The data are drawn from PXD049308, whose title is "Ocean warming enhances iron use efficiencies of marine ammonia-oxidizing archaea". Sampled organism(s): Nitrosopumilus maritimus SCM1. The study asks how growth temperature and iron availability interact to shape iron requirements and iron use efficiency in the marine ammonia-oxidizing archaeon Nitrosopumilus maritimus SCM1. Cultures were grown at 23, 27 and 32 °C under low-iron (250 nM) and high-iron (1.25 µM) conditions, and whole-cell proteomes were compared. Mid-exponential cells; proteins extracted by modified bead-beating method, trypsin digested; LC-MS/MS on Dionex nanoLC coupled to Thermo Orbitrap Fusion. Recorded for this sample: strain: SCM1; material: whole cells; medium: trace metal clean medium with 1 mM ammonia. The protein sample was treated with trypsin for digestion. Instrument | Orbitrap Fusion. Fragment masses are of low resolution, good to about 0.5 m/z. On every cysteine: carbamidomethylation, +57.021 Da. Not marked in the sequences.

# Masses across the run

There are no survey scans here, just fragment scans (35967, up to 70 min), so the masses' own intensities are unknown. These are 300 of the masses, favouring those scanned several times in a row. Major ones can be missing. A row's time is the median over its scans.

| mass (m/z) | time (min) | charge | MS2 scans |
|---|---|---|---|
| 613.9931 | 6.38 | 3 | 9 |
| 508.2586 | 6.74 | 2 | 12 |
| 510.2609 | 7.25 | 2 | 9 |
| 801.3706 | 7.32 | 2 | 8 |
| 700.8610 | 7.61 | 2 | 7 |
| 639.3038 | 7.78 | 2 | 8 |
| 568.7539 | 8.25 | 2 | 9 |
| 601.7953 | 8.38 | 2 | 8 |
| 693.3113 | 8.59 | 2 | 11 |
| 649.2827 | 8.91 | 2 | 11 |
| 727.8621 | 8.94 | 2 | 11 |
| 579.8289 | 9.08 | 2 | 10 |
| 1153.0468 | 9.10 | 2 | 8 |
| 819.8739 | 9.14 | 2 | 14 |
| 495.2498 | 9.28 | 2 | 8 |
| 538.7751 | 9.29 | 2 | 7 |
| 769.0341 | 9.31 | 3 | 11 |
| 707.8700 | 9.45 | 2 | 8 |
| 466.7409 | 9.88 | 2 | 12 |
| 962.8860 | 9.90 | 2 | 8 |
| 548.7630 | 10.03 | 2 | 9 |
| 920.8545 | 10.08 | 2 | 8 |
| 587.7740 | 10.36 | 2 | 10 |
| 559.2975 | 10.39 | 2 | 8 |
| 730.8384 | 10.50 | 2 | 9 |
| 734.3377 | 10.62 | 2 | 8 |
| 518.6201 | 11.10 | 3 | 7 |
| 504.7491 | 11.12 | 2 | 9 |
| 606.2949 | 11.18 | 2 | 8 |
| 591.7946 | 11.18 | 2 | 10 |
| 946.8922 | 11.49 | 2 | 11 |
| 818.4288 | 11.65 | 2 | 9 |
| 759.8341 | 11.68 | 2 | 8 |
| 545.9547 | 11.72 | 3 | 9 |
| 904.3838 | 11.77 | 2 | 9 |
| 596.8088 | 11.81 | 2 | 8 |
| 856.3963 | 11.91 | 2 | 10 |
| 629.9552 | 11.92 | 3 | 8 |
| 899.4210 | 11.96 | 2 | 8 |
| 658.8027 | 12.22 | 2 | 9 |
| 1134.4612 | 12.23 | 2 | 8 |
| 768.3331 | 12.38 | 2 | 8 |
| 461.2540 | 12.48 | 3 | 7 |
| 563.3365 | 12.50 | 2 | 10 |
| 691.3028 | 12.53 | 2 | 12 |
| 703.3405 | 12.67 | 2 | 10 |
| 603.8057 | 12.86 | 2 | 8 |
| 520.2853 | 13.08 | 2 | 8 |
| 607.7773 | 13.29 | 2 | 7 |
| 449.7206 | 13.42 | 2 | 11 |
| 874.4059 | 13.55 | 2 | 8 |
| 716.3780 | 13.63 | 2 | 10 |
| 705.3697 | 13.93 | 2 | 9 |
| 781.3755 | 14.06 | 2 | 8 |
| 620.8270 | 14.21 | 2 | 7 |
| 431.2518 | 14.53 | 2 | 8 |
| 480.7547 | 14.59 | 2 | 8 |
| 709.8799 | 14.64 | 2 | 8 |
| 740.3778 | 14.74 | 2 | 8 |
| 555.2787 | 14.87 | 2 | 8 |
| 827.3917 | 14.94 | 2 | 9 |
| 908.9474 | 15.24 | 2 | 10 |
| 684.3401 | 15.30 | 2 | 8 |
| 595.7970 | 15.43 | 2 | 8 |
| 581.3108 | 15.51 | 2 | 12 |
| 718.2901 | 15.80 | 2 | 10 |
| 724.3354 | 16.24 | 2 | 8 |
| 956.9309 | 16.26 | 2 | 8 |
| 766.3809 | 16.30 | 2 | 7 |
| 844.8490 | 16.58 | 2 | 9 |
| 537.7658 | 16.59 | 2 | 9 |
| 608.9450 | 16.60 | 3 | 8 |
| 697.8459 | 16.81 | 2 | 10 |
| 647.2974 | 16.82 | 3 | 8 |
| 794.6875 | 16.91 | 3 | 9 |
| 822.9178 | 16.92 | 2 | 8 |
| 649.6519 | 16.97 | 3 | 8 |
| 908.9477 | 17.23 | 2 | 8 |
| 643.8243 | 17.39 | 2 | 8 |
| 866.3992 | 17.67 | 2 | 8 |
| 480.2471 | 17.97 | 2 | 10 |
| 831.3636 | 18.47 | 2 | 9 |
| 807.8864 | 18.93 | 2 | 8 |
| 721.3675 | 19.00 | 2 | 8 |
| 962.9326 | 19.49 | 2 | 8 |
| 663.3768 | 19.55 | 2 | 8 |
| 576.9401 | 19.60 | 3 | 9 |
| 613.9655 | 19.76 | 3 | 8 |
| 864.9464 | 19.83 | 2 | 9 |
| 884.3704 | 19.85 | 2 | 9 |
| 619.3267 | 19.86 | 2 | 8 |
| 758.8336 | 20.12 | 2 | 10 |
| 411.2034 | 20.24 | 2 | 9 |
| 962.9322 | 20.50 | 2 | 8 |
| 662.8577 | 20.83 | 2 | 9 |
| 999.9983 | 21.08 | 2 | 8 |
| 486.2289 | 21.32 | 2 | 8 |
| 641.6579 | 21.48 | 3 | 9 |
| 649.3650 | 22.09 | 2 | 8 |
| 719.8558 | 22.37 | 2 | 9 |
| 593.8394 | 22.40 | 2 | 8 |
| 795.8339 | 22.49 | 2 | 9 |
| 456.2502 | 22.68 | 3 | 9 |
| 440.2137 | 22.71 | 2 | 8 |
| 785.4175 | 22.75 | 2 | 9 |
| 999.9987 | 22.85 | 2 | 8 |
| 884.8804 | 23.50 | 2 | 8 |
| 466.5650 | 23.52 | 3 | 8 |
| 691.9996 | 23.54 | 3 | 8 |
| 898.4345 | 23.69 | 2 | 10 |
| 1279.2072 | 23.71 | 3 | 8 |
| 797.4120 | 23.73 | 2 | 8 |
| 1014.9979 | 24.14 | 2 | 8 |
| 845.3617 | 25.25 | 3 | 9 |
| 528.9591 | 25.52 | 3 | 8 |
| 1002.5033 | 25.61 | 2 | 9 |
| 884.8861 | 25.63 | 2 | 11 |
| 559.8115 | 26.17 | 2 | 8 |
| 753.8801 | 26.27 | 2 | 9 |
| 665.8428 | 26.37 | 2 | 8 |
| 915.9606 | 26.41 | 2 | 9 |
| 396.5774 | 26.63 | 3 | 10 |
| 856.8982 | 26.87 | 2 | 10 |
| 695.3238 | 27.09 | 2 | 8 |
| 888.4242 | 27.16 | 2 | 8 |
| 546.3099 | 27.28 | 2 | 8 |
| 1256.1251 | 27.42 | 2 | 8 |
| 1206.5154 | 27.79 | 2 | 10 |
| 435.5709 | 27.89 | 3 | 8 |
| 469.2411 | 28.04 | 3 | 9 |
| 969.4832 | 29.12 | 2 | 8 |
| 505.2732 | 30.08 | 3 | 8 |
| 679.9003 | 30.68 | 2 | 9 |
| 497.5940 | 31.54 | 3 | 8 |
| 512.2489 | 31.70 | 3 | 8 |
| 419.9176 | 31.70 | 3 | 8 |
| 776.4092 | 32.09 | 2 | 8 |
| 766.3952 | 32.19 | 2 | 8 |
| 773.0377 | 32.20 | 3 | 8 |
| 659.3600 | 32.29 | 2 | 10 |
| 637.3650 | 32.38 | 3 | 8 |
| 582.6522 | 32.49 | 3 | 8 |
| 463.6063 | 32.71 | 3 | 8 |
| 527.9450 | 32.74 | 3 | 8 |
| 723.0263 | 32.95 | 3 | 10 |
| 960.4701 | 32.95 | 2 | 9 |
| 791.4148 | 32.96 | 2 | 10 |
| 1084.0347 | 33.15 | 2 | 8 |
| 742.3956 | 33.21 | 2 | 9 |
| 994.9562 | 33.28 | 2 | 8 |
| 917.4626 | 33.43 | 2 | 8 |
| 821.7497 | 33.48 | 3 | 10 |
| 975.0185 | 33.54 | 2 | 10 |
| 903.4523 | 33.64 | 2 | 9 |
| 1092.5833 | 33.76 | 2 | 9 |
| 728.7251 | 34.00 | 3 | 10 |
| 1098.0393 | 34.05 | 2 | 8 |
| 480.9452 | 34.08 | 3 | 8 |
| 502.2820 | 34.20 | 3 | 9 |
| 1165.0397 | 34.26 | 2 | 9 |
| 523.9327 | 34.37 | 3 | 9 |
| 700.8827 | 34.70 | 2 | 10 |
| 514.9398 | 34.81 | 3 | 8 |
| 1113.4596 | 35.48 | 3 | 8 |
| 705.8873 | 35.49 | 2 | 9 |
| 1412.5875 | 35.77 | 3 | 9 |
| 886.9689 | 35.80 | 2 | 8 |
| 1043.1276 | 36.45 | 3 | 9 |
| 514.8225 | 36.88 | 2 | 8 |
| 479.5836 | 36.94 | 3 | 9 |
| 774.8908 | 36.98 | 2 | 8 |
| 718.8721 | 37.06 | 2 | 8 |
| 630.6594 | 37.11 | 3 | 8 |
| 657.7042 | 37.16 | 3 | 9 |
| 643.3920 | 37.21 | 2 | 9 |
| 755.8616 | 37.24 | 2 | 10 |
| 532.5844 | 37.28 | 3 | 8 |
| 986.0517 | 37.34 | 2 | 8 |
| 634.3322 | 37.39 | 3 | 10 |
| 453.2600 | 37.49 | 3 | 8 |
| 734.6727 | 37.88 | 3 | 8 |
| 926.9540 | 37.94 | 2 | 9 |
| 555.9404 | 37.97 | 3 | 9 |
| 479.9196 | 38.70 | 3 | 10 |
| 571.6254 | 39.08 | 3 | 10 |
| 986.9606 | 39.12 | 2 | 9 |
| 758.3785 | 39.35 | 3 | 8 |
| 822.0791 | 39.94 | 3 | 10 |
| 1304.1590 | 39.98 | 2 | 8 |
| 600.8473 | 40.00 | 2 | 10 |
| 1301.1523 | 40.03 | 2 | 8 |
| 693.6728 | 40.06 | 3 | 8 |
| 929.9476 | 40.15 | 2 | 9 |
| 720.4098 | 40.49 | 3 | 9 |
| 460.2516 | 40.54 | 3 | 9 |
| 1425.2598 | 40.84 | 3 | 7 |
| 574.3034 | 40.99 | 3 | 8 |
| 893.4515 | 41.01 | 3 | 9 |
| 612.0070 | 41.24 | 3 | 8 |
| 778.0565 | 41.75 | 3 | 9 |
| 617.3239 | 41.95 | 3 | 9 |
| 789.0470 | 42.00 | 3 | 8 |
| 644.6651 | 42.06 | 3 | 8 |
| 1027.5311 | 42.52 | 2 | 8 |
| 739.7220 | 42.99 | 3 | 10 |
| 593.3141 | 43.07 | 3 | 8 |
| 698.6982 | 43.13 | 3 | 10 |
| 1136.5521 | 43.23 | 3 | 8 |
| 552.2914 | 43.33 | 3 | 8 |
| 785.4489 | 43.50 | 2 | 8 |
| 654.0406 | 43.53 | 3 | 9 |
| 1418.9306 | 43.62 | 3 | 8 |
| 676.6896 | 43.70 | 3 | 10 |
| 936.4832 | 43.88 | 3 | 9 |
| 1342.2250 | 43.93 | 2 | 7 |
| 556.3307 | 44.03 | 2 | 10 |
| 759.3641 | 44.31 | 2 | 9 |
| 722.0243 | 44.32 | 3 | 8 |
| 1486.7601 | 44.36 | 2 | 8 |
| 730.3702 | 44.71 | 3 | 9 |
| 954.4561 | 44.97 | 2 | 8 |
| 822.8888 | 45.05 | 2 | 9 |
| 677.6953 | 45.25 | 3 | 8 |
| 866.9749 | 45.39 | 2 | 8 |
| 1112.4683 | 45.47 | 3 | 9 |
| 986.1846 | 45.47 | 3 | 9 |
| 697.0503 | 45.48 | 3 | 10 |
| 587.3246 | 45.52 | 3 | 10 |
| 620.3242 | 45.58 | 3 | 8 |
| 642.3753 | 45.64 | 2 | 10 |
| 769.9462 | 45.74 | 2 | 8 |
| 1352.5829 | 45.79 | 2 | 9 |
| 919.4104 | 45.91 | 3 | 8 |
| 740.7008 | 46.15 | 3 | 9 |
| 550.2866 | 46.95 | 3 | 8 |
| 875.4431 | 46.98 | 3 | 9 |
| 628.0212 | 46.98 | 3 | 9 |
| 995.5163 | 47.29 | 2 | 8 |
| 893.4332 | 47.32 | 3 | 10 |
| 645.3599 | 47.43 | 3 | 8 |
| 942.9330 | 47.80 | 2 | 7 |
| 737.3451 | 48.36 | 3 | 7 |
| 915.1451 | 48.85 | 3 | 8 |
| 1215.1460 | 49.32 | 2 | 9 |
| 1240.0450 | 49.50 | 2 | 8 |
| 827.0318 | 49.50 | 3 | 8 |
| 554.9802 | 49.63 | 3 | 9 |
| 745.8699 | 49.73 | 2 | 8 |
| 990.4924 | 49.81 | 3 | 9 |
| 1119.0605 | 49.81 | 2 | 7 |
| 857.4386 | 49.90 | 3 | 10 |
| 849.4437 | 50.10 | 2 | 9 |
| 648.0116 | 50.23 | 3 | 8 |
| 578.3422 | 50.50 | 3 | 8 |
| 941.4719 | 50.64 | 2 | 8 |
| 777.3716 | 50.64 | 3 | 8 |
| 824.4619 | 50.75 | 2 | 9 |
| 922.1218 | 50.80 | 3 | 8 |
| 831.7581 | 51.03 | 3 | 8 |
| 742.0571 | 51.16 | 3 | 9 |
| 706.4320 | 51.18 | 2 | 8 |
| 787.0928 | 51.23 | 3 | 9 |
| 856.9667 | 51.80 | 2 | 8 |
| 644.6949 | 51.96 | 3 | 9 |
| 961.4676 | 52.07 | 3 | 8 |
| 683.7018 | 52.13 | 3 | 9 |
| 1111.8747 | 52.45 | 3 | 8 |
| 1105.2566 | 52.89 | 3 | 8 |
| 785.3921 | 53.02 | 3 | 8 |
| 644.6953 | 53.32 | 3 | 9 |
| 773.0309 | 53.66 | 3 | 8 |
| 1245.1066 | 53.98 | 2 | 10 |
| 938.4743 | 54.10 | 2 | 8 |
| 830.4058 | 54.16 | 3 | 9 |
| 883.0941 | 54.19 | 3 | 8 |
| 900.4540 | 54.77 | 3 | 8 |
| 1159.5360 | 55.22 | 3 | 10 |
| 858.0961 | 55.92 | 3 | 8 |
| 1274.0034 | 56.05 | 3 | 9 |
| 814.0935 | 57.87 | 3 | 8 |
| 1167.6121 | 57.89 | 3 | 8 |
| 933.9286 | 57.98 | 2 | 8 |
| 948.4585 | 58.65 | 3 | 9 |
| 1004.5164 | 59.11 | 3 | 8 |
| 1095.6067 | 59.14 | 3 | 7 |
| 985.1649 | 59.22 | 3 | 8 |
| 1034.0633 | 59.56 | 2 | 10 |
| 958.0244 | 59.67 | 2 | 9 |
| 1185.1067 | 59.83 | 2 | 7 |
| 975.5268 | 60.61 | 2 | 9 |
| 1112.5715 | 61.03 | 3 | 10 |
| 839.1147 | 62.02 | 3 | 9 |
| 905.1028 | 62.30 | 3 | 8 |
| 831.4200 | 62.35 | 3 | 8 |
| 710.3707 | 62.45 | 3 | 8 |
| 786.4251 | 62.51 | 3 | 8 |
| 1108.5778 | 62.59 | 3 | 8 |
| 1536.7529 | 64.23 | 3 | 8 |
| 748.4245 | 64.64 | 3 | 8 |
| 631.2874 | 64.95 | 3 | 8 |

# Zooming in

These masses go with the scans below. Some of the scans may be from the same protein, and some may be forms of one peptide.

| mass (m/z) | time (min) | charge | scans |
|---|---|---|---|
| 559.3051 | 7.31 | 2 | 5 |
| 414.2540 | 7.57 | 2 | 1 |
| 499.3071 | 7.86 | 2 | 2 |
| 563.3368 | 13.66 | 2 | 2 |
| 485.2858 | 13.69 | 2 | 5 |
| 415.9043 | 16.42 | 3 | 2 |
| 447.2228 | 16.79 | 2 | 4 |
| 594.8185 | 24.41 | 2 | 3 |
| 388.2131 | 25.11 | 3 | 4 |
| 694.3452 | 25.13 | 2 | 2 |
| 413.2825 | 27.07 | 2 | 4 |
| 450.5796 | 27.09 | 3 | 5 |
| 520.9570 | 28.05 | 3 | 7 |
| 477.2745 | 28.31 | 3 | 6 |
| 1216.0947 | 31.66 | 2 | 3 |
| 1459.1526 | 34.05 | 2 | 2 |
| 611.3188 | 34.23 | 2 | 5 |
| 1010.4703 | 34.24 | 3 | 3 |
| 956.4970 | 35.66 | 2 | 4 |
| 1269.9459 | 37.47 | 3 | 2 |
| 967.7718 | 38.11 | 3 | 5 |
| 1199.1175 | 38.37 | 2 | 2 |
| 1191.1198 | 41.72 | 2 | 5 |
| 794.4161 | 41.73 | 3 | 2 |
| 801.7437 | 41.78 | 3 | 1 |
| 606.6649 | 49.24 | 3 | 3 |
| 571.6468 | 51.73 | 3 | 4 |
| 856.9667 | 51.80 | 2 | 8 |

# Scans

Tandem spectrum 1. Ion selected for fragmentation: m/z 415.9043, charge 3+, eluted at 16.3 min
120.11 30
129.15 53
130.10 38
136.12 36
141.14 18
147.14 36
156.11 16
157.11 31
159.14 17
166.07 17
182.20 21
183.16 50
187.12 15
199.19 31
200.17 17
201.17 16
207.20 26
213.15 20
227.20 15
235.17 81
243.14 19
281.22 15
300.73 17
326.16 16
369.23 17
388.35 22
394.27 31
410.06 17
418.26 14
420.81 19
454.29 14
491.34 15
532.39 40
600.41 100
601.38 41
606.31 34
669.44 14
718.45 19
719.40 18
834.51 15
Likeliest peptide: QVAIPHPDLQK
Probability correct: 98%
Lower-ranked matches: nothing close
Source protein: D-aminoacyl-tRNA deacylase (dtdA, A9A584)
Fragment assignments: 129.15 [y1-H2O], 147.14 [y1], 281.22 [b3-H2O], 300.73 [y5++], 369.23 [y6++], 388.35 [y3], 394.27 [b4-H2O], 410.06 [prec-H2O+++], 420.81 [b8-H2O++], 491.34 [b5-H2O], 600.41 [y5], 601.38 [y5 M+1], 834.51 [y7]

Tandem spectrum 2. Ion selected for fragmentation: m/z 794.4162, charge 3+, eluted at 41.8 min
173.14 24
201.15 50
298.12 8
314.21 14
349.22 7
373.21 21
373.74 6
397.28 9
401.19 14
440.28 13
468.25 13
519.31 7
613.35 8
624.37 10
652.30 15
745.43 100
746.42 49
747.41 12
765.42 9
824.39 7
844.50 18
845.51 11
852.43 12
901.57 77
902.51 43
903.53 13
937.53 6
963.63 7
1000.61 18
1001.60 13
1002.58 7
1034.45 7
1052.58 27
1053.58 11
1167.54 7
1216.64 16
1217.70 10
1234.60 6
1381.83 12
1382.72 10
Likeliest peptide: TVISPDPNLDLSEVGVPEAVAMK
Probability correct: 99%
Lower-ranked matches: nothing close
Source protein: Multifunctional fusion protein (rpo1C, A9A460)
Fragment assignments: 173.14 [a2], 201.15 [b2], 314.21 [b3], 349.22 [y3], 373.21 [y7++ or a4], 401.19 [b4], 519.31 [y5], 613.35 [b6], 745.43 [y7], 746.42 [y7 M+1], 824.39 [b8], 844.50 [y8], 845.51 [y8 M+1], 901.57 [y9], 902.51 [y9 M+1], 937.53 [b9], 1000.61 [y10], 1001.60 [y10 M+1], 1052.58 [b10], 1053.58 [b10 M+1], 1216.64 [y12], 1217.70 [y12 M+1], 1234.60 [b12-H2O], 1381.83 [b13], 1382.72 [b13 M+1]

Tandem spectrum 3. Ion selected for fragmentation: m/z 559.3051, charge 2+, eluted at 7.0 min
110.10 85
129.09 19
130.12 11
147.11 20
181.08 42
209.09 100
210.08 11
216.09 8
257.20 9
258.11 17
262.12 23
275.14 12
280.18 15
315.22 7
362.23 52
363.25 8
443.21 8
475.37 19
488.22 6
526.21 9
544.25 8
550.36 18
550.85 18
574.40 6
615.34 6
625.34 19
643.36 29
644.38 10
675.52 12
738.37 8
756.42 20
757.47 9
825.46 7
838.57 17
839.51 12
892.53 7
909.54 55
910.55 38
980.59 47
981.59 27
Likeliest peptide: HAAYTVISQK
Probability correct: 99%
Lower-ranked matches: nothing close
Source protein: Multifunctional fusion protein (rpo1C, A9A460)
Fragment assignments: 129.09 [y1-H2O], 147.11 [y1], 181.08 [a2], 209.09 [b2], 257.20 [y2-H2O], 258.11 [y2-NH3], 262.12 [b3-H2O], 275.14 [y2], 280.18 [b3], 362.23 [y3], 363.25 [y3 M+1], 443.21 [b4], 475.37 [y4], 526.21 [b5-H2O], 544.25 [b5], 550.36 [prec-H2O++], 574.40 [y5], 615.34 [a6], 625.34 [b6-H2O], 643.36 [b6], 644.38 [b6 M+1], 675.52 [y6], 738.37 [b7-H2O], 756.42 [b7], 757.47 [b7 M+1], 825.46 [b8-H2O], 838.57 [y7], 892.53 [y8-NH3], 909.54 [y8], 910.55 [y8 M+1], 980.59 [y9], 981.59 [y9 M+1]

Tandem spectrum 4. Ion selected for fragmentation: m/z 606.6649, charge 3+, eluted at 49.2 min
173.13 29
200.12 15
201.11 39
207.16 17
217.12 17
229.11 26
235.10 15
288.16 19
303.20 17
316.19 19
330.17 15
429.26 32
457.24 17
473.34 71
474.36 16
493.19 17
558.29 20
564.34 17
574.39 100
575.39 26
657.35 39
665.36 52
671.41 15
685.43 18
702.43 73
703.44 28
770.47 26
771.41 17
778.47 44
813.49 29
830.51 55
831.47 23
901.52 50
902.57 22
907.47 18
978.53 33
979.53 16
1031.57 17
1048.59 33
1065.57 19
Likeliest peptide: VTDLVEIFAQQTGLQR
Probability correct: 99%
Lower-ranked matches: nothing close
Source protein: MIP18 family-like domain-containing protein (Nmar_0172, A9A1U7)
Fragment assignments: 173.13 [a2], 201.11 [b2], 288.16 [a3], 303.20 [y2], 316.19 [b3], 429.26 [b4], 473.34 [y4], 474.36 [y4 M+1], 574.39 [y5], 575.39 [y5 M+1], 657.35 [b6], 685.43 [y6-NH3], 702.43 [y6], 703.44 [y6 M+1], 770.47 [b7], 771.41 [b7 M+1], 813.49 [y7-NH3 or b15-H2O++], 830.51 [y7], 831.47 [y7 M+1], 901.52 [y8], 902.57 [y8 M+1], 1031.57 [y9-NH3], 1048.59 [y9]

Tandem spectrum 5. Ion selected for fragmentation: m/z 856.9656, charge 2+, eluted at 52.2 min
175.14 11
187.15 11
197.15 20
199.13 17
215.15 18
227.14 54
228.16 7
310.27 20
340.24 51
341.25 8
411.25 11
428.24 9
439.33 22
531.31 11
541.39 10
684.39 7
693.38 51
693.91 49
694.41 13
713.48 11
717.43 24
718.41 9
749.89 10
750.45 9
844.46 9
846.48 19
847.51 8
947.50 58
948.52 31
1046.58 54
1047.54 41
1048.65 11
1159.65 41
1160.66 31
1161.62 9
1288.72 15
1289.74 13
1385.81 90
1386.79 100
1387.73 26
Likeliest peptide: LTIPEIVTEWNIER
Probability correct: 99%
Lower-ranked matches: nothing close
Source protein: Multifunctional fusion protein (rpo1C, A9A460)
Fragment assignments: 175.14 [y1], 187.15 [a2], 197.15 [b2-H2O], 215.15 [b2], 310.27 [b3-H2O], 531.31 [y4], 684.39 [y11-H2O++], 693.38 [y11++], 717.43 [y5], 718.41 [y5 M+1], 749.89 [y12++], 846.48 [y6], 847.51 [y6 M+1], 947.50 [y7], 948.52 [y7 M+1], 1046.58 [y8], 1047.54 [y8 M+1], 1159.65 [y9], 1160.66 [y9 M+1], 1288.72 [y10], 1289.74 [y10 M+1], 1385.81 [y11]

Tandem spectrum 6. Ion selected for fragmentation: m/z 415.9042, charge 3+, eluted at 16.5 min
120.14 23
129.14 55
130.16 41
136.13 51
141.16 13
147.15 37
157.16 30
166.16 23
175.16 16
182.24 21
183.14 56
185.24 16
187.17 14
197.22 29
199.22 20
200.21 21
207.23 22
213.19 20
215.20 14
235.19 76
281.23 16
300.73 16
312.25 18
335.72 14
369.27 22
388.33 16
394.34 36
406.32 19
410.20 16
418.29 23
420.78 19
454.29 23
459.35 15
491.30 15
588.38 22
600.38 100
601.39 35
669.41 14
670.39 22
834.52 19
The same precursor as scan 1 and at about the same time. The peaks in common include that scan's y1, y3, y5, y5++, y6++ and y7.
Likeliest peptide: QVAIPHPDLQK
Probability correct: 98%
Lower-ranked matches: nothing close
Source protein: D-aminoacyl-tRNA deacylase (dtdA, A9A584)
Fragment assignments: 129.14 [y1-H2O], 147.15 [y1], 200.21 [a2], 281.23 [b3-H2O], 300.73 [y5++], 369.27 [y6++], 388.33 [y3], 394.34 [b4-H2O], 410.20 [prec-H2O+++], 420.78 [b8-H2O++], 491.30 [b5-H2O], 600.38 [y5], 601.39 [y5 M+1], 834.52 [y7]

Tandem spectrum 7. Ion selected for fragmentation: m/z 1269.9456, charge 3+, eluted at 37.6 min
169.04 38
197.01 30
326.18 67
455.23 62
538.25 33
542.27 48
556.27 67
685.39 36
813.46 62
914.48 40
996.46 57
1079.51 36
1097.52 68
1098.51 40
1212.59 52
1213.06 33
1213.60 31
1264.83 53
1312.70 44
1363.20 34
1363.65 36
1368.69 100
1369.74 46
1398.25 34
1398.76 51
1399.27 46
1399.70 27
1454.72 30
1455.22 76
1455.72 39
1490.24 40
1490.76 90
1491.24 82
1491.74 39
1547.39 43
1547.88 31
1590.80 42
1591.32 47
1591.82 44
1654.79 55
Likeliest peptide: VGAGTDQSIALATSIASSRPDTYYSPNQYANEANFK
Probability correct: 60%
Lower-ranked matches: none of these (confidence 40%)
Source protein: Pyridoxal-5'-phosphate-dependent protein beta subunit (Nmar_0670, A9A477), if the peptide is right
Fragment assignments: 1398.25 [y25++], 1454.72 [y26++], 1490.24 [y27++], 1654.79 [y30++]

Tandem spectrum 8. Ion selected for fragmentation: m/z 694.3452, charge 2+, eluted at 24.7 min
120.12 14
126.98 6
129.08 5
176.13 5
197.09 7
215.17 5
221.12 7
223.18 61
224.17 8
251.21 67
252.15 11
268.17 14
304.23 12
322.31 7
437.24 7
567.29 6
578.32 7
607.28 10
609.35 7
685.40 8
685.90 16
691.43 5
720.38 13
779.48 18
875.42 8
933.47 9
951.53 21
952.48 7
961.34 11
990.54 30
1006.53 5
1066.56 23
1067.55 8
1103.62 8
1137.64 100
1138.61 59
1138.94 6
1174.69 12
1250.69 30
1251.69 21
Likeliest peptide: HLADGDIVMFNR
Probability correct: 99%
Lower-ranked matches: nothing close
Source protein: Multifunctional fusion protein (rpo1C, A9A460)
Fragment assignments: 120.12 [imm. F], 223.18 [a2], 251.21 [b2], 304.23 [b3-H2O], 322.31 [b3], 437.24 [b4], 567.29 [y4], 607.28 [b11++], 609.35 [b6], 685.40 [prec-H2O++], 779.48 [y6], 933.47 [y8-H2O], 951.53 [y8], 952.48 [b9], 1066.56 [y9], 1067.55 [y9 M+1], 1137.64 [y10], 1138.61 [y10 M+1], 1250.69 [y11], 1251.69 [y11 M+1]

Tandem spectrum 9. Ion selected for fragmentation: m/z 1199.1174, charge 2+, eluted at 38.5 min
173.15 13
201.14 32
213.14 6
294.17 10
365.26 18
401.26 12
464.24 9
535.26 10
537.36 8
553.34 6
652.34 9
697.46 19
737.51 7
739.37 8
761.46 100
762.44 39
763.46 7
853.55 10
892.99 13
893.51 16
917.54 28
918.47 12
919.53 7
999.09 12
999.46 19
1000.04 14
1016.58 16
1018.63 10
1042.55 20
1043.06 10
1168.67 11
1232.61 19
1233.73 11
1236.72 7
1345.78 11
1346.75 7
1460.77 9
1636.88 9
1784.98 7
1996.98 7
Relative to scan 2, this peptide measures about 15.99 Da heavier. Shared peaks include that scan's b2 and b4. Shifted by that mass: that scan's y3 to 365.26, y5 to 535.26, y7 to 761.46, y9 to 917.54, y10 to 1016.58.
Likeliest peptide: TVISPDPNLDLSEVGVPEAVAM(ox)K
Probability correct: 99%
Lower-ranked matches: nothing close
Source protein: Multifunctional fusion protein (rpo1C, A9A460)
Fragment assignments: 173.15 [a2], 201.14 [b2], 294.17 [y2], 365.26 [y3], 401.26 [b4], 464.24 [y4], 535.26 [y5], 761.46 [y7], 762.44 [y7 M+1], 892.99 [y17++], 917.54 [y9], 918.47 [y9 M+1], 999.09 [y19++], 1016.58 [y10], 1042.55 [y20++], 1232.61 [y12], 1233.73 [y12 M+1], 1345.78 [y13], 1346.75 [y13 M+1], 1460.77 [y14], 1636.88 [b16], 1784.98 [y17], 1996.98 [y19]

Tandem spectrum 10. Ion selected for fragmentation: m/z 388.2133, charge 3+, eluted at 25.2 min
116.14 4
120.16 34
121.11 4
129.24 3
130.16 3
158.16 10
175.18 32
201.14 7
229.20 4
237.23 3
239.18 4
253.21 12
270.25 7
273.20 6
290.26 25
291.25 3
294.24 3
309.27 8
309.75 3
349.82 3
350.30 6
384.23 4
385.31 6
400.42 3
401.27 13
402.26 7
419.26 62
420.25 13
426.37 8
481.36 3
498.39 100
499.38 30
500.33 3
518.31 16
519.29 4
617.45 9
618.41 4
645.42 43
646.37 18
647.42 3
Likeliest peptide: IRLDFVEDR
Probability correct: 99%
Lower-ranked matches: nothing close
Source protein: Multifunctional fusion protein (rpo1C, A9A460)
Fragment assignments: 120.16 [imm. F], 158.16 [y1-NH3], 175.18 [y1], 253.21 [b2-NH3], 270.25 [b2], 273.20 [y2-NH3], 290.26 [y2], 401.27 [y3-H2O], 419.26 [y3], 420.25 [y3 M+1], 481.36 [b4-NH3], 498.39 [b4], 499.38 [b4 M+1], 518.31 [y4], 519.29 [y4 M+1], 617.45 [a5], 645.42 [b5], 646.37 [b5 M+1]

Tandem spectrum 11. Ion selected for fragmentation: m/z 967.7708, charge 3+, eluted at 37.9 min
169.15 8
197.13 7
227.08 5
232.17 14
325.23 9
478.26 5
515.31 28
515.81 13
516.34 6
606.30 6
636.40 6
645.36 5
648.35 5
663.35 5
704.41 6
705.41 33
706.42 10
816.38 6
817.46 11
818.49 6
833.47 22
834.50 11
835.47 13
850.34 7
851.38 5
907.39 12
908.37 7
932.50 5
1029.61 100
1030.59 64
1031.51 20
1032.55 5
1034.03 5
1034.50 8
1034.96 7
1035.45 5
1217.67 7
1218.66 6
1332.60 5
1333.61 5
Likeliest peptide: YSVAEITAPETYDEDGMPVQGGLMDGR
Probability correct: 90%
Lower-ranked matches: nothing close
Source protein: Multifunctional fusion protein (rpo1C, A9A460)
Fragment assignments: 232.17 [y2], 478.26 [y4], 515.31 [y10++], 645.36 [b6-H2O], 648.35 [y6], 663.35 [b6], 705.41 [y7], 706.42 [y7 M+1], 816.38 [y8-NH3], 817.46 [b8-H2O], 818.49 [b8-H2O M+1], 833.47 [y8], 834.50 [y8 M+1], 835.47 [b8], 1029.61 [y10], 1030.59 [y10 M+1], 1034.03 [y19++], 1034.96 [b19++], 1217.67 [y12], 1218.66 [y12 M+1], 1332.60 [y13], 1333.61 [y13 M+1]

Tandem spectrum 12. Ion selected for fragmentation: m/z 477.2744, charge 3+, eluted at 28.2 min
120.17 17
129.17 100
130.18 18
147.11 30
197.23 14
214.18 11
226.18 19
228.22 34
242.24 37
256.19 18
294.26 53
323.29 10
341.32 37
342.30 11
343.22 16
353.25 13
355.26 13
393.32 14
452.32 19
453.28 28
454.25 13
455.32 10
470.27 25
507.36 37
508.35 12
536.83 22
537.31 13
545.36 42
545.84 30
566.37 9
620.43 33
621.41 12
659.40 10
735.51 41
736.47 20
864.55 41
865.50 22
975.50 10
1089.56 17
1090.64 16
Likeliest peptide: LKVPQEDLNVFK
Probability correct: 99%
Lower-ranked matches: nothing close
Source protein: Multifunctional fusion protein (rpo1C, A9A460)
Fragment assignments: 120.17 [imm. F], 129.17 [y1-H2O], 147.11 [y1], 197.23 [y3++], 214.18 [a2], 242.24 [b2], 294.26 [y2], 323.29 [b3-H2O], 341.32 [b3], 393.32 [y3], 453.28 [b8-H2O++], 507.36 [y4], 508.35 [y4 M+1], 545.36 [y9++], 566.37 [b5], 620.43 [y5], 621.41 [y5 M+1], 735.51 [y6], 736.47 [y6 M+1], 864.55 [y7], 865.50 [y7 M+1], 975.50 [y8-NH3], 1089.56 [y9]

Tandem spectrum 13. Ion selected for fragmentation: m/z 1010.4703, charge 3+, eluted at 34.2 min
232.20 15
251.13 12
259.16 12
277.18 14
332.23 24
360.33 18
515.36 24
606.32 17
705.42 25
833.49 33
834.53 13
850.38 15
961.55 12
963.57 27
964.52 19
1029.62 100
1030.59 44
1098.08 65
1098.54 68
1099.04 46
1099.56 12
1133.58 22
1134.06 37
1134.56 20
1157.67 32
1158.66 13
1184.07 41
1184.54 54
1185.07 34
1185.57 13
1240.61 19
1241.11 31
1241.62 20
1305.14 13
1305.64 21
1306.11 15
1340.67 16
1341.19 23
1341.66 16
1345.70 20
Relative to scan 11, the neutral mass is about 128.10 Da heavier. Recurring here: scan 11's y2, y7, y8, y10 and y10++. Shifted by that mass: scan 11's b8 to 963.57 (b9 here).
Likeliest peptide: KYSVAEITAPETYDEDGMPVQGGLMDGR
Probability correct: 90%
Lower-ranked matches: nothing close
Source protein: Multifunctional fusion protein (rpo1C, A9A460)
Fragment assignments: 232.20 [y2], 515.36 [y10++], 705.42 [y7], 833.49 [y8], 834.53 [y8 M+1], 963.57 [b9], 964.52 [b9 M+1], 1029.62 [y10], 1030.59 [y10 M+1], 1241.11 [y23++]

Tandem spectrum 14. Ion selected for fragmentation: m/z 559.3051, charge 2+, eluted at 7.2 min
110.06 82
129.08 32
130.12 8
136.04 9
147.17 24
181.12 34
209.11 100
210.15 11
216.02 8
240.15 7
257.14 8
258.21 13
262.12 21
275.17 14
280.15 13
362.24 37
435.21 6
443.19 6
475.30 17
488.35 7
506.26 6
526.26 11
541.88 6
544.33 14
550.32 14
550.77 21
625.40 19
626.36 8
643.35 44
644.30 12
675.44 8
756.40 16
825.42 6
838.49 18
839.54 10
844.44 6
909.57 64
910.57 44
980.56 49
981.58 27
The same precursor as scan 3 and at about the same time. Recurring here: that scan's y1, y2, y3, y4, y6, y7, y8 and y9.
Likeliest peptide: HAAYTVISQK
Probability correct: 99%
Lower-ranked matches: nothing close
Source protein: Multifunctional fusion protein (rpo1C, A9A460)
Fragment assignments: 129.08 [y1-H2O], 136.04 [imm. Y], 147.17 [y1], 181.12 [a2], 209.11 [b2], 257.14 [y2-H2O], 258.21 [y2-NH3], 262.12 [b3-H2O], 275.17 [y2], 280.15 [b3], 362.24 [y3], 443.19 [b4], 475.30 [y4], 526.26 [b5-H2O], 544.33 [b5], 550.32 [prec-H2O++], 625.40 [b6-H2O], 626.36 [b6-H2O M+1], 643.35 [b6], 644.30 [b6 M+1], 675.44 [y6], 756.40 [b7], 825.42 [b8-H2O], 838.49 [y7], 839.54 [y7 M+1], 909.57 [y8], 910.57 [y8 M+1], 980.56 [y9], 981.58 [y9 M+1]

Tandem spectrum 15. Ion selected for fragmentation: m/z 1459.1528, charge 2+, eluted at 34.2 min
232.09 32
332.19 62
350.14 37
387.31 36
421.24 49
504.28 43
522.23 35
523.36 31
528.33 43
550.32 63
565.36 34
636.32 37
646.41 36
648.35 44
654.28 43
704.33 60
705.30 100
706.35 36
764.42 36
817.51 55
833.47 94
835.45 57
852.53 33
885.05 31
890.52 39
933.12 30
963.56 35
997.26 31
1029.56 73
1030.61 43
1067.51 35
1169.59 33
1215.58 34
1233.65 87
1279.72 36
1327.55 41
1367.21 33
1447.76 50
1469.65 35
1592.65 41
Compared with scan 11, the neutral mass is about 16.00 Da heavier. The peaks in common include that scan's b8, y2, y6, y7, y8 and y10. Shifted by that mass: scan 11's y12 to 1233.65.
Likeliest peptide: YSVAEITAPETYDEDGM(ox)PVQGGLMDGR
Probability correct: 90%
Lower-ranked matches: nothing close
Source protein: Multifunctional fusion protein (rpo1C, A9A460)
Fragment assignments: 232.09 [y2], 332.19 [b3-H2O], 350.14 [b3], 421.24 [b4], 550.32 [b5], 648.35 [y6], 705.30 [y7], 706.35 [y7 M+1], 764.42 [b7], 817.51 [b8-H2O], 833.47 [y8], 835.45 [b8], 1029.56 [y10], 1030.61 [y10 M+1], 1233.65 [y12], 1592.65 [y15]

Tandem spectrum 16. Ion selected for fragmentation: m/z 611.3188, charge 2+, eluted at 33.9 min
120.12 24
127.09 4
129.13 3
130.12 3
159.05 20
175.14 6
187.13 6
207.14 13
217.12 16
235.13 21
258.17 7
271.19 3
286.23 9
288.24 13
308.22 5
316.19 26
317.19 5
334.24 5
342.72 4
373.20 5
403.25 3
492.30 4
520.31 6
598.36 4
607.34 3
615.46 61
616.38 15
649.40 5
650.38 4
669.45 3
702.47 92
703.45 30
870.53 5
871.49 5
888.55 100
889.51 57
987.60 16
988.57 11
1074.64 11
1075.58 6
Likeliest peptide: FSVWSPTEIR
Probability correct: 99%
Lower-ranked matches: nothing close
Source protein: Multifunctional fusion protein (rpo1C, A9A460)
Fragment assignments: 159.05 [imm. W], 175.14 [y1], 207.14 [a2], 217.12 [b2-H2O], 235.13 [b2], 271.19 [y2-NH3], 288.24 [y2], 308.22 [y5++], 316.19 [b3-H2O], 334.24 [b3], 342.72 [y6-H2O++], 492.30 [a4], 520.31 [b4], 598.36 [y5-NH3], 607.34 [b5], 615.46 [y5], 616.38 [y5 M+1], 702.47 [y6], 703.45 [y6 M+1], 870.53 [y7-H2O], 871.49 [y7-NH3], 888.55 [y7], 889.51 [y7 M+1], 987.60 [y8], 988.57 [y8 M+1], 1074.64 [y9], 1075.58 [y9 M+1]

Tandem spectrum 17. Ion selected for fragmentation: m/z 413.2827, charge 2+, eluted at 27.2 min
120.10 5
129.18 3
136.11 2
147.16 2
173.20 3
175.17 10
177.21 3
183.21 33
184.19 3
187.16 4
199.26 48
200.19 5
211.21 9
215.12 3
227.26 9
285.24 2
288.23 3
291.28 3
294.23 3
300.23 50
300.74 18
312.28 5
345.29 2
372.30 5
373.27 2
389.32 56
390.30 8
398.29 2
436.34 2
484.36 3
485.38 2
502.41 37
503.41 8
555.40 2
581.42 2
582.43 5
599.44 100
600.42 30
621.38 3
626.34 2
Likeliest peptide: LLPITIR
Probability correct: 99%
Lower-ranked matches: nothing close
Source protein: Multifunctional fusion protein (rpo1C, A9A460)
Fragment assignments: 175.17 [y1], 199.26 [a2], 227.26 [b2], 288.23 [y2], 300.23 [y5++], 372.30 [y3-NH3], 389.32 [y3], 390.30 [y3 M+1], 484.36 [y4-H2O], 502.41 [y4], 503.41 [y4 M+1], 581.42 [y5-H2O], 582.43 [y5-NH3], 599.44 [y5], 600.42 [y5 M+1]

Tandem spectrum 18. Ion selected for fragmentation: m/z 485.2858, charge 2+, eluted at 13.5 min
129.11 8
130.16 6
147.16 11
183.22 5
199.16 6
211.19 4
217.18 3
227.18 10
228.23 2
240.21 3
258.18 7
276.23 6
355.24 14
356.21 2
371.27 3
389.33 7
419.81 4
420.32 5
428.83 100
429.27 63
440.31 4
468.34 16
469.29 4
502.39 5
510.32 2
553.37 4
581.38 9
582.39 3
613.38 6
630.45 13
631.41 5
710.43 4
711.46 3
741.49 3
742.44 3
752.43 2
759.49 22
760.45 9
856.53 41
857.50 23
Likeliest peptide: IPEQIIEK
Probability correct: 99%
Lower-ranked matches: nothing close
Source protein: Multifunctional fusion protein (rpo1C, A9A460)
Fragment assignments: 129.11 [y1-H2O], 147.16 [y1], 183.22 [a2], 211.19 [b2], 258.18 [y2-H2O], 276.23 [y2], 389.33 [y3], 428.83 [y7++], 440.31 [a4], 468.34 [b4], 469.29 [b4 M+1], 502.39 [y4], 553.37 [a5], 581.38 [b5], 582.39 [b5 M+1], 613.38 [y5-NH3], 630.45 [y5], 631.41 [y5 M+1], 741.49 [y6-H2O], 759.49 [y6], 760.45 [y6 M+1], 856.53 [y7], 857.50 [y7 M+1]

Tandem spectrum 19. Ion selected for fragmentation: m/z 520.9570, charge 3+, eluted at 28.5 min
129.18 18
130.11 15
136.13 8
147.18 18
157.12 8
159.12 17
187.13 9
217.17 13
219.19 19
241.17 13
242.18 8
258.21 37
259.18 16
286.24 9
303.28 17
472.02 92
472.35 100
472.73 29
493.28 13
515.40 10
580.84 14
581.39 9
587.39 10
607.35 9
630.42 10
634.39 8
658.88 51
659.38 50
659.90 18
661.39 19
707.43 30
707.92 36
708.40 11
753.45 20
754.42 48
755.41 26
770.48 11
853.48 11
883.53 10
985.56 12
Likeliest peptide: FPGVNYIVRPDGVK
Probability correct: 99%
Lower-ranked matches: nothing close
Source protein: Multifunctional fusion protein (rpo1C, A9A460)
Fragment assignments: 129.18 [y1-H2O], 136.13 [imm. Y], 147.18 [y1], 217.17 [a2], 258.21 [y5++ or b5++], 286.24 [y3-NH3], 303.28 [y3], 472.35 [y13+++], 580.84 [y10++], 661.39 [b6-NH3], 707.43 [y13++], 753.45 [y7-NH3], 770.48 [y7], 883.53 [y8]

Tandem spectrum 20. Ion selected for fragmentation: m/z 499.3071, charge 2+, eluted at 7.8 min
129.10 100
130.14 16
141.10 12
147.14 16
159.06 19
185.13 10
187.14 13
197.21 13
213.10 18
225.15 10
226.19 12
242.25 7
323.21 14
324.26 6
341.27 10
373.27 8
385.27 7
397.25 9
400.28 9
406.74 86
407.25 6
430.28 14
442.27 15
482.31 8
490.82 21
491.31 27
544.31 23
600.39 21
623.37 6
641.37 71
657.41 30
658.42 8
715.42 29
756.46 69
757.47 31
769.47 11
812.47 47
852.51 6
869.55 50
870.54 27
Likeliest peptide: KLVINGPEK
Probability correct: 99%
Lower-ranked matches: nothing close
Source protein: Multifunctional fusion protein (rpo1C, A9A460)
Fragment assignments: 129.10 [y1-H2O], 147.14 [y1], 225.15 [b2-NH3], 242.25 [b2], 323.21 [b3-H2O], 341.27 [b3], 373.27 [y3], 430.28 [y4], 544.31 [y5], 657.41 [y6], 658.42 [y6 M+1], 756.46 [y7], 757.47 [y7 M+1], 852.51 [y8-NH3], 869.55 [y8], 870.54 [y8 M+1]

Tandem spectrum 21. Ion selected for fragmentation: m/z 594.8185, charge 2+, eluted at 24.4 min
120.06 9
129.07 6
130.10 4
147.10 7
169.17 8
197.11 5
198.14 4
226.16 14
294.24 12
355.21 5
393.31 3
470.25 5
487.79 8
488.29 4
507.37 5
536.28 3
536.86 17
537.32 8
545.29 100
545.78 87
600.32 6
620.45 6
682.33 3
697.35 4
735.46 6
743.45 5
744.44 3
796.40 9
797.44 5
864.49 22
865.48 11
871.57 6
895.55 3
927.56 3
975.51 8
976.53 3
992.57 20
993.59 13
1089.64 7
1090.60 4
Against scan 12, the neutral mass is about 241.18 Da lighter. Recurring here: scan 12's y2, y3, y4, y5, y6, y7, y9 and y9++.
Likeliest peptide: VPQEDLNVFK
Probability correct: 99%
Lower-ranked matches: nothing close
Source protein: Multifunctional fusion protein (rpo1C, A9A460)
Fragment assignments: 120.06 [imm. F], 129.07 [y1-H2O], 147.10 [y1], 169.17 [a2], 197.11 [b2], 294.24 [y2], 393.31 [y3], 487.79 [y8-H2O++], 507.37 [y4], 545.29 [y9++], 620.45 [y5], 682.33 [b6], 735.46 [y6], 796.40 [b7], 797.44 [b7 M+1], 864.49 [y7], 865.48 [y7 M+1], 895.55 [b8], 975.51 [y8-NH3], 976.53 [y8-NH3 M+1], 992.57 [y8], 993.59 [y8 M+1], 1089.64 [y9], 1090.60 [y9 M+1]

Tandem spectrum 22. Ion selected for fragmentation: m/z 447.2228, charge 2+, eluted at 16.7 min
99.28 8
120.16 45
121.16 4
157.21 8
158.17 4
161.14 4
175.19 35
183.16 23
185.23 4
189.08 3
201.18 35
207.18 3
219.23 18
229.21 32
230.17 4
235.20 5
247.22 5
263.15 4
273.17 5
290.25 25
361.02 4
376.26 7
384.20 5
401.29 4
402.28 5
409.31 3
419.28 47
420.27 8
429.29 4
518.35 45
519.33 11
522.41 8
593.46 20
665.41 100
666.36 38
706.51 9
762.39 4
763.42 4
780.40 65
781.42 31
Against scan 10, this peptide measures about 269.19 Da lighter. Recurring here: scan 10's y1, y2, y3 and y4. Shifted by that mass: that scan's b4 to 229.21 (b2 here), b5 to 376.26 (b3 here).
Likeliest peptide: LDFVEDR
Probability correct: 99%
Lower-ranked matches: nothing close
Source protein: Multifunctional fusion protein (rpo1C, A9A460)
Fragment assignments: 120.16 [imm. F], 157.21 [y1-H2O], 175.19 [y1], 201.18 [a2], 229.21 [b2], 273.17 [y2-NH3], 290.25 [y2], 376.26 [b3], 401.29 [y3-H2O], 402.28 [y3-NH3], 419.28 [y3], 420.27 [y3 M+1], 518.35 [y4], 519.33 [y4 M+1], 665.41 [y5], 666.36 [y5 M+1], 762.39 [y6-H2O], 763.42 [y6-NH3], 780.40 [y6], 781.42 [y6 M+1]

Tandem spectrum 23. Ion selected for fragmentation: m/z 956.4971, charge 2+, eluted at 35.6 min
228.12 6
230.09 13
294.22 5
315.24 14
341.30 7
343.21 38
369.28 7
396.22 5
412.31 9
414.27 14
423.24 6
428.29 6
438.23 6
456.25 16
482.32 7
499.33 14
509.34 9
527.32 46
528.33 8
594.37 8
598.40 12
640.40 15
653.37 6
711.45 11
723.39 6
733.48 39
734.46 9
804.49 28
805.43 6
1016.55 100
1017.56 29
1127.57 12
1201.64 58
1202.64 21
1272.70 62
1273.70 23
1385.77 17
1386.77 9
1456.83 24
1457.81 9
Likeliest peptide: DGGLIAIAGQPDAPNVEFK
Probability correct: 99%
Lower-ranked matches: nothing close
Source protein: MIP18 family-like domain-containing protein (Nmar_0172, A9A1U7)
Fragment assignments: 230.09 [b3], 294.22 [y2], 315.24 [a4], 343.21 [b4], 423.24 [y3], 428.29 [a5], 438.23 [b5-H2O], 456.25 [b5], 499.33 [a6], 509.34 [b6-H2O], 527.32 [b6], 528.33 [b6 M+1], 640.40 [b7], 711.45 [b8], 733.48 [y6], 734.46 [y6 M+1], 804.49 [y7], 805.43 [y7 M+1], 1016.55 [y9], 1017.56 [y9 M+1], 1127.57 [y10-NH3], 1201.64 [y11], 1202.64 [y11 M+1], 1272.70 [y12], 1273.70 [y12 M+1], 1385.77 [y13], 1386.77 [y13 M+1], 1456.83 [y14], 1457.81 [y14 M+1]

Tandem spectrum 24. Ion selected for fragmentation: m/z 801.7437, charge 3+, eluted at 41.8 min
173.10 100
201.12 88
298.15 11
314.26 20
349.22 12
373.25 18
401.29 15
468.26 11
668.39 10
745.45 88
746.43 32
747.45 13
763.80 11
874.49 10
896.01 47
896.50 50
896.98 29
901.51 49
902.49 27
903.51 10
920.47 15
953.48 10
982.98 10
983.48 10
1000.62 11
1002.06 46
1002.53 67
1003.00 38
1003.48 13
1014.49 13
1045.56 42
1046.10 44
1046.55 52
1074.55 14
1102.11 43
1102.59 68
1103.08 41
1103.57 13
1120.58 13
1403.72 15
Likeliest peptide: TVISPDPNLDLSEVGVPEAVAMK with a sodium ion in place of a proton (+21.982 Da) (unlocalised)
Probability correct: 40%
Lower-ranked matches: none of these (confidence 60%)
Source protein: Multifunctional fusion protein (rpo1C, A9A460), if the peptide is right
Fragment assignments: 173.10 [a2], 201.12 [b2], 314.26 [b3], 349.22 [y3], 373.25 [a4 or y7++], 401.29 [b4], 745.45 [y7], 746.43 [y7 M+1], 896.01 [y17++], 901.51 [y9], 902.49 [y9 M+1], 920.47 [b9-NH3], 953.48 [y18++], 983.48 [y10-NH3], 1000.62 [y10], 1002.06 [y19++], 1045.56 [y20++], 1046.55 [a10], 1074.55 [b10], 1102.11 [y21++], 1403.72 [b13]

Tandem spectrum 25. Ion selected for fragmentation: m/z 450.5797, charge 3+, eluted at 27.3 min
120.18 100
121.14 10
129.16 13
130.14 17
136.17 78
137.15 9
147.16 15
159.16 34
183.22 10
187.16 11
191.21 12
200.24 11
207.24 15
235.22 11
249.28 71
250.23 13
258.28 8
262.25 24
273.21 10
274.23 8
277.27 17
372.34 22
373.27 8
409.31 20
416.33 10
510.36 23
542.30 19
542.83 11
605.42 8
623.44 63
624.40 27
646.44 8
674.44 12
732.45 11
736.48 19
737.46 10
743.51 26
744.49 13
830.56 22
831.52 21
Relative to scan 16, this peptide measures about 128.09 Da heavier. The peaks in common include scan 16's b2. Moved by the same mass, divided by the ion's charge: that scan's y2 to 416.33 (y3 here), y5 to 743.51 (y6 here), y5++ to 372.34 (y6++ here), y6 to 830.56 (y7 here).
Likeliest peptide: FSVWSPTEIRK
Probability correct: 99%
Lower-ranked matches: nothing close
Source protein: Multifunctional fusion protein (rpo1C, A9A460)
Fragment assignments: 120.18 [imm. F], 129.16 [y1-H2O], 130.14 [y1-NH3], 147.16 [y1], 159.16 [imm. W], 207.24 [a2], 235.22 [b2], 273.21 [y4++], 372.34 [y6++], 416.33 [y3], 646.44 [y5], 743.51 [y6], 744.49 [y6 M+1], 830.56 [y7]

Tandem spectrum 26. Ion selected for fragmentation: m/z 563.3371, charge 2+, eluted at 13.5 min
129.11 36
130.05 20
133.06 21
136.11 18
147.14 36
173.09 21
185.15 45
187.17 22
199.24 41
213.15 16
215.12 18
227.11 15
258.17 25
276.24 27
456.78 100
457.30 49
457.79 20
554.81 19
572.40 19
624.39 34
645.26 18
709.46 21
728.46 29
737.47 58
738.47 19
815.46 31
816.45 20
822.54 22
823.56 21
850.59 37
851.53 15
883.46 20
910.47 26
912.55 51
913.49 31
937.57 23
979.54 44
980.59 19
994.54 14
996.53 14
Against scan 18, the neutral mass is about 156.10 Da heavier. The peaks in common include scan 18's y1 and y2. Moved by the same mass: scan 18's b4 to 624.39 (b5 here), b5 to 737.47 (b6 here).
Likeliest peptide: RIPEQIIEK
Probability correct: 99%
Lower-ranked matches: nothing close
Source protein: Multifunctional fusion protein (rpo1C, A9A460)
Fragment assignments: 129.11 [a1], 147.14 [y1], 258.17 [y2-H2O], 276.24 [y2], 624.39 [b5], 709.46 [a6], 737.47 [b6], 738.47 [b6 M+1], 822.54 [a7], 850.59 [b7], 851.53 [b7 M+1], 979.54 [b8], 980.59 [b8 M+1]

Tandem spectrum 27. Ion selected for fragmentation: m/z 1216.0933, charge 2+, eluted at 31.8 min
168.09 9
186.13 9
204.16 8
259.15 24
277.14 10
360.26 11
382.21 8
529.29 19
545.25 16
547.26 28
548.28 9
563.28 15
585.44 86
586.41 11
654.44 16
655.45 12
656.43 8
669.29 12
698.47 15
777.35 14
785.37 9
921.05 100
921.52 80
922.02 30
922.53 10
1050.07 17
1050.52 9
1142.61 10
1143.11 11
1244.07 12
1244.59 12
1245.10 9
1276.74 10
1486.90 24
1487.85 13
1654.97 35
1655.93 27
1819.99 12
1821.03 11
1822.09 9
Likeliest peptide: NMGAGMNTPAPINYETALPQGVGK
Probability correct: 90%
Lower-ranked matches: nothing close
Source protein: MIP18 family-like domain-containing protein (Nmar_0172, A9A1U7)
Fragment assignments: 186.13 [y2-H2O], 204.16 [y2], 360.26 [y4], 545.25 [b6-NH3], 585.44 [y6], 586.41 [y6 M+1], 698.47 [y7], 777.35 [b8], 1276.74 [y12], 1486.90 [y14], 1487.85 [y14 M+1], 1654.97 [y16], 1655.93 [y16 M+1]

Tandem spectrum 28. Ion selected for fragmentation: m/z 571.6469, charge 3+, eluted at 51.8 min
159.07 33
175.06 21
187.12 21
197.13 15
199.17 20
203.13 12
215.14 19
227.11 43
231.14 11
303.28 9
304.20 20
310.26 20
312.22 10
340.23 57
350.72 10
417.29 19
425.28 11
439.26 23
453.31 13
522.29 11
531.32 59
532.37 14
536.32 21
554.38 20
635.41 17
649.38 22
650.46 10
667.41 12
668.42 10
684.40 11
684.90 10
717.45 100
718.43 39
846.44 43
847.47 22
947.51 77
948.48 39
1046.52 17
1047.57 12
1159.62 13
The same neutral mass as scan 5, at another charge and at about the same time. Shared peaks include that scan's b2, y1, y4, y5, y6, y7, y8 and y9.
Likeliest peptide: LTIPEIVTEWNIER
Probability correct: 99%
Lower-ranked matches: nothing close
Source protein: Multifunctional fusion protein (rpo1C, A9A460)
Fragment assignments: 159.07 [imm. W], 175.06 [y1], 187.12 [a2], 197.13 [b2-H2O], 215.14 [b2], 304.20 [y2], 310.26 [b3-H2O], 417.29 [y3], 425.28 [b4], 531.32 [y4], 532.37 [y4 M+1], 536.32 [b5-H2O], 554.38 [b5], 667.41 [b6], 684.40 [y11-H2O++], 717.45 [y5], 718.43 [y5 M+1], 846.44 [y6], 847.47 [y6 M+1], 947.51 [y7], 948.48 [y7 M+1], 1046.52 [y8], 1047.57 [y8 M+1], 1159.62 [y9]

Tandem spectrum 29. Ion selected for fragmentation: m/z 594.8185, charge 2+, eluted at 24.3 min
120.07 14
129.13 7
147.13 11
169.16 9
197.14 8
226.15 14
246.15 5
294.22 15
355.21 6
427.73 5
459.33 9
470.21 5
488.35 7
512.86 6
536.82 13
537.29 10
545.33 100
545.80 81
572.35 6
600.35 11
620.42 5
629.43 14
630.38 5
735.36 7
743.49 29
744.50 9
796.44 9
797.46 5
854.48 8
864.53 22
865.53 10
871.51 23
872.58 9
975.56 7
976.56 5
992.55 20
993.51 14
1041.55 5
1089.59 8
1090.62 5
Same precursor as scan 21 and at about the same time. The peaks in common include that scan's y1, y2, y5, y6, y7, y8, y9 and y9++.
Likeliest peptide: VPQEDLNVFK
Probability correct: 99%
Lower-ranked matches: nothing close
Source protein: Multifunctional fusion protein (rpo1C, A9A460)
Fragment assignments: 120.07 [imm. F], 129.13 [y1-H2O], 147.13 [y1], 169.16 [a2], 197.14 [b2], 294.22 [y2], 545.33 [y9++], 620.42 [y5], 735.36 [y6], 796.44 [b7], 797.46 [b7 M+1], 864.53 [y7], 865.53 [y7 M+1], 975.56 [y8-NH3], 976.56 [y8-NH3 M+1], 992.55 [y8], 993.51 [y8 M+1], 1089.59 [y9], 1090.62 [y9 M+1]

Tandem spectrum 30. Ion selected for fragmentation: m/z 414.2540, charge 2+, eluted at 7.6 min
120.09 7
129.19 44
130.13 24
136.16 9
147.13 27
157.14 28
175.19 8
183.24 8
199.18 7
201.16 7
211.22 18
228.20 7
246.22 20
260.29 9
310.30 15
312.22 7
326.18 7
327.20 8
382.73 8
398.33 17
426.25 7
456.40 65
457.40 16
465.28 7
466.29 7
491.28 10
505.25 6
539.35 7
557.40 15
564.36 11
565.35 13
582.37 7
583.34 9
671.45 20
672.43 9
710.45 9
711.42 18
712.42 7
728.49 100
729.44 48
Likeliest peptide: VGNTPLVK
Probability correct: 99%
Lower-ranked matches: nothing close
Source protein: Pyridoxal-5'-phosphate-dependent protein beta subunit (Nmar_0670, A9A477)
Fragment assignments: 129.19 [a2], 147.13 [y1], 157.14 [b2], 228.20 [y2-H2O], 246.22 [y2], 456.40 [y4], 457.40 [y4 M+1], 539.35 [y5-H2O], 557.40 [y5], 564.36 [b6-H2O], 565.35 [b6-NH3], 582.37 [b6], 671.45 [y6], 672.43 [y6 M+1], 710.45 [y7-H2O], 711.42 [y7-NH3], 712.42 [y7-NH3 M+1], 728.49 [y7], 729.44 [y7 M+1]

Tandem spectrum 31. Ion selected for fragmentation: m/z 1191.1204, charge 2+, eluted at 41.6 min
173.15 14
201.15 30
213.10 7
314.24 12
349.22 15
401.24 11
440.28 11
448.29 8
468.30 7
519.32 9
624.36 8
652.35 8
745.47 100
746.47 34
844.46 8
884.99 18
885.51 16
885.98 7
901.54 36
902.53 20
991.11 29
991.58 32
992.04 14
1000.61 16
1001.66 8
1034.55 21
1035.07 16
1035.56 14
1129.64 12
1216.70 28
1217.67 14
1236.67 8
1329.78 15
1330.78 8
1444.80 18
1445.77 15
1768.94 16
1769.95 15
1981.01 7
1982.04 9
Same neutral mass as scan 2, at another charge and at about the same time. The peaks in common include scan 2's b4, y3, y5, y7, y8, y9, y10 and y12.
Likeliest peptide: TVISPDPNLDLSEVGVPEAVAMK
Probability correct: 99%
Lower-ranked matches: nothing close
Source protein: Multifunctional fusion protein (rpo1C, A9A460)
Fragment assignments: 173.15 [a2], 201.15 [b2], 314.24 [b3], 349.22 [y3], 401.24 [b4], 448.29 [y4], 519.32 [y5], 745.47 [y7], 746.47 [y7 M+1], 844.46 [y8], 884.99 [y17++], 901.54 [y9], 902.53 [y9 M+1], 991.11 [y19++], 1000.61 [y10], 1001.66 [y10 M+1], 1034.55 [b10-H2O], 1129.64 [y11], 1216.70 [y12], 1217.67 [y12 M+1], 1329.78 [y13], 1330.78 [y13 M+1], 1444.80 [y14], 1445.77 [y14 M+1], 1768.94 [y17], 1769.95 [y17 M+1], 1981.01 [y19], 1982.04 [y19 M+1]

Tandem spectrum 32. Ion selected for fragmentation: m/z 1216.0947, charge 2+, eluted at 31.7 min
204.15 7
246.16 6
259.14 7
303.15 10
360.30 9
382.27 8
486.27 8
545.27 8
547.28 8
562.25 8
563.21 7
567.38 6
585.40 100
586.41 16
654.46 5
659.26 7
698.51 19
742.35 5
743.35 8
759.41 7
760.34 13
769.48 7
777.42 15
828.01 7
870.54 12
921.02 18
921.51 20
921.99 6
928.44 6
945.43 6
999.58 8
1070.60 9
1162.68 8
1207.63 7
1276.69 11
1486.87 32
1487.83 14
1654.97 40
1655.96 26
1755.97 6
Same precursor as scan 27 and at about the same time. The peaks in common include scan 27's b8, y2, y4, y6, y7, y12, y14 and y16.
Likeliest peptide: NMGAGMNTPAPINYETALPQGVGK
Probability correct: 99%
Lower-ranked matches: nothing close
Source protein: MIP18 family-like domain-containing protein (Nmar_0172, A9A1U7)
Fragment assignments: 204.15 [y2], 246.16 [b2], 303.15 [b3 or y3], 360.30 [y4], 545.27 [b6-NH3], 562.25 [b6], 567.38 [y6-H2O], 585.40 [y6], 586.41 [y6 M+1], 659.26 [b7-NH3], 698.51 [y7], 759.41 [b8-H2O], 760.34 [b8-NH3], 769.48 [y8], 777.42 [b8], 828.01 [y16++], 870.54 [y9], 928.44 [b10-NH3], 945.43 [b10], 999.58 [y10], 1162.68 [y11], 1276.69 [y12], 1486.87 [y14], 1487.83 [y14 M+1], 1654.97 [y16], 1655.96 [y16 M+1], 1755.97 [y17]

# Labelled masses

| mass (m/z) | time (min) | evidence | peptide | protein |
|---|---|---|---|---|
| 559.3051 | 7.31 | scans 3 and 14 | HAAYTVISQK | rpo1C |
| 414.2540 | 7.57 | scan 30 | VGNTPLVK | Pyridoxal-5'-phosphate-dependent protein beta subunit (A9A477) |
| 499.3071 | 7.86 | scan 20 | KLVINGPEK | rpo1C |
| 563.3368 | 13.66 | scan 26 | RIPEQIIEK | rpo1C |
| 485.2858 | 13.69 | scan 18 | IPEQIIEK | rpo1C |
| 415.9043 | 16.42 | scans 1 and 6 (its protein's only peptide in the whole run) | QVAIPHPDLQK | dtdA (rests on one peptide) |
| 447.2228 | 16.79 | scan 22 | LDFVEDR | rpo1C |
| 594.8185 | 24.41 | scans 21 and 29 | VPQEDLNVFK | rpo1C |
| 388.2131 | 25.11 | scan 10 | IRLDFVEDR | rpo1C |
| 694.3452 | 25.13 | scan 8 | HLADGDIVMFNR | rpo1C |
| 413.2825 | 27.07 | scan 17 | LLPITIR | rpo1C |
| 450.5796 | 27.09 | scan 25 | FSVWSPTEIRK | rpo1C |
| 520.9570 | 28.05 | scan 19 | FPGVNYIVRPDGVK | rpo1C |
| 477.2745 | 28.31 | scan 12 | LKVPQEDLNVFK | rpo1C |
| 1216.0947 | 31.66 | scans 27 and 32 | NMGAGMNTPAPINYETALPQGVGK | MIP18 family-like domain-containing protein (A9A1U7) |
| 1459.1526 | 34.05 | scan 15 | YSVAEITAPETYDEDGM(ox)PVQGGLMDGR | rpo1C |
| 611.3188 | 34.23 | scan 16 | FSVWSPTEIR | rpo1C |
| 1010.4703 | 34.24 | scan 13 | KYSVAEITAPETYDEDGMPVQGGLMDGR | rpo1C |
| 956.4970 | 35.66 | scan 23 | DGGLIAIAGQPDAPNVEFK | MIP18 family-like domain-containing protein (A9A1U7) |
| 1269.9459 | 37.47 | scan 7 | VGAGTDQSIALATSIASSRPDTYYSPNQYANEANFK (uncertain) | Pyridoxal-5'-phosphate-dependent protein beta subunit (A9A477), if the peptide is right |
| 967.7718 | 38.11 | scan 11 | YSVAEITAPETYDEDGMPVQGGLMDGR | rpo1C |
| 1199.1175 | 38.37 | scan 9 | TVISPDPNLDLSEVGVPEAVAM(ox)K | rpo1C |
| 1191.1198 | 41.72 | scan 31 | TVISPDPNLDLSEVGVPEAVAMK | rpo1C |
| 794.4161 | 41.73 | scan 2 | TVISPDPNLDLSEVGVPEAVAMK | rpo1C |
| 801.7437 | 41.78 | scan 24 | TVISPDPNLDLSEVGVPEAVAMK and a sodium ion in place of a proton (+21.982 Da), position not fixed by the fragments (only a guess) | rpo1C, if the peptide is right |
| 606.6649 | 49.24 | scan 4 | VTDLVEIFAQQTGLQR | MIP18 family-like domain-containing protein (A9A1U7) |
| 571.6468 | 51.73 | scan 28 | LTIPEIVTEWNIER | rpo1C |
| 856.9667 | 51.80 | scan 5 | LTIPEIVTEWNIER | rpo1C |

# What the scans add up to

- Scans 2, 3, 5, 8, 9, 10, 11, 12, 13, 14, 15, 16, 17, 18, 19, 20, 21, 22, 25, 26, 28, 29 and 31: 17 peptides of Multifunctional fusion protein (rpo1C, A9A460). These scans cover residues 14-51, 107-118, 124-142, 178-184, 327-363, 366-397 and 413-424 of its 1263 residues. Scan 24 may belong here too.
- Scans 4, 23, 27 and 32: 3 peptides of MIP18 family-like domain-containing protein (Nmar_0172, A9A1U7). These scans cover residues 101-124, 162-177 and 193-211 of its 212 residues.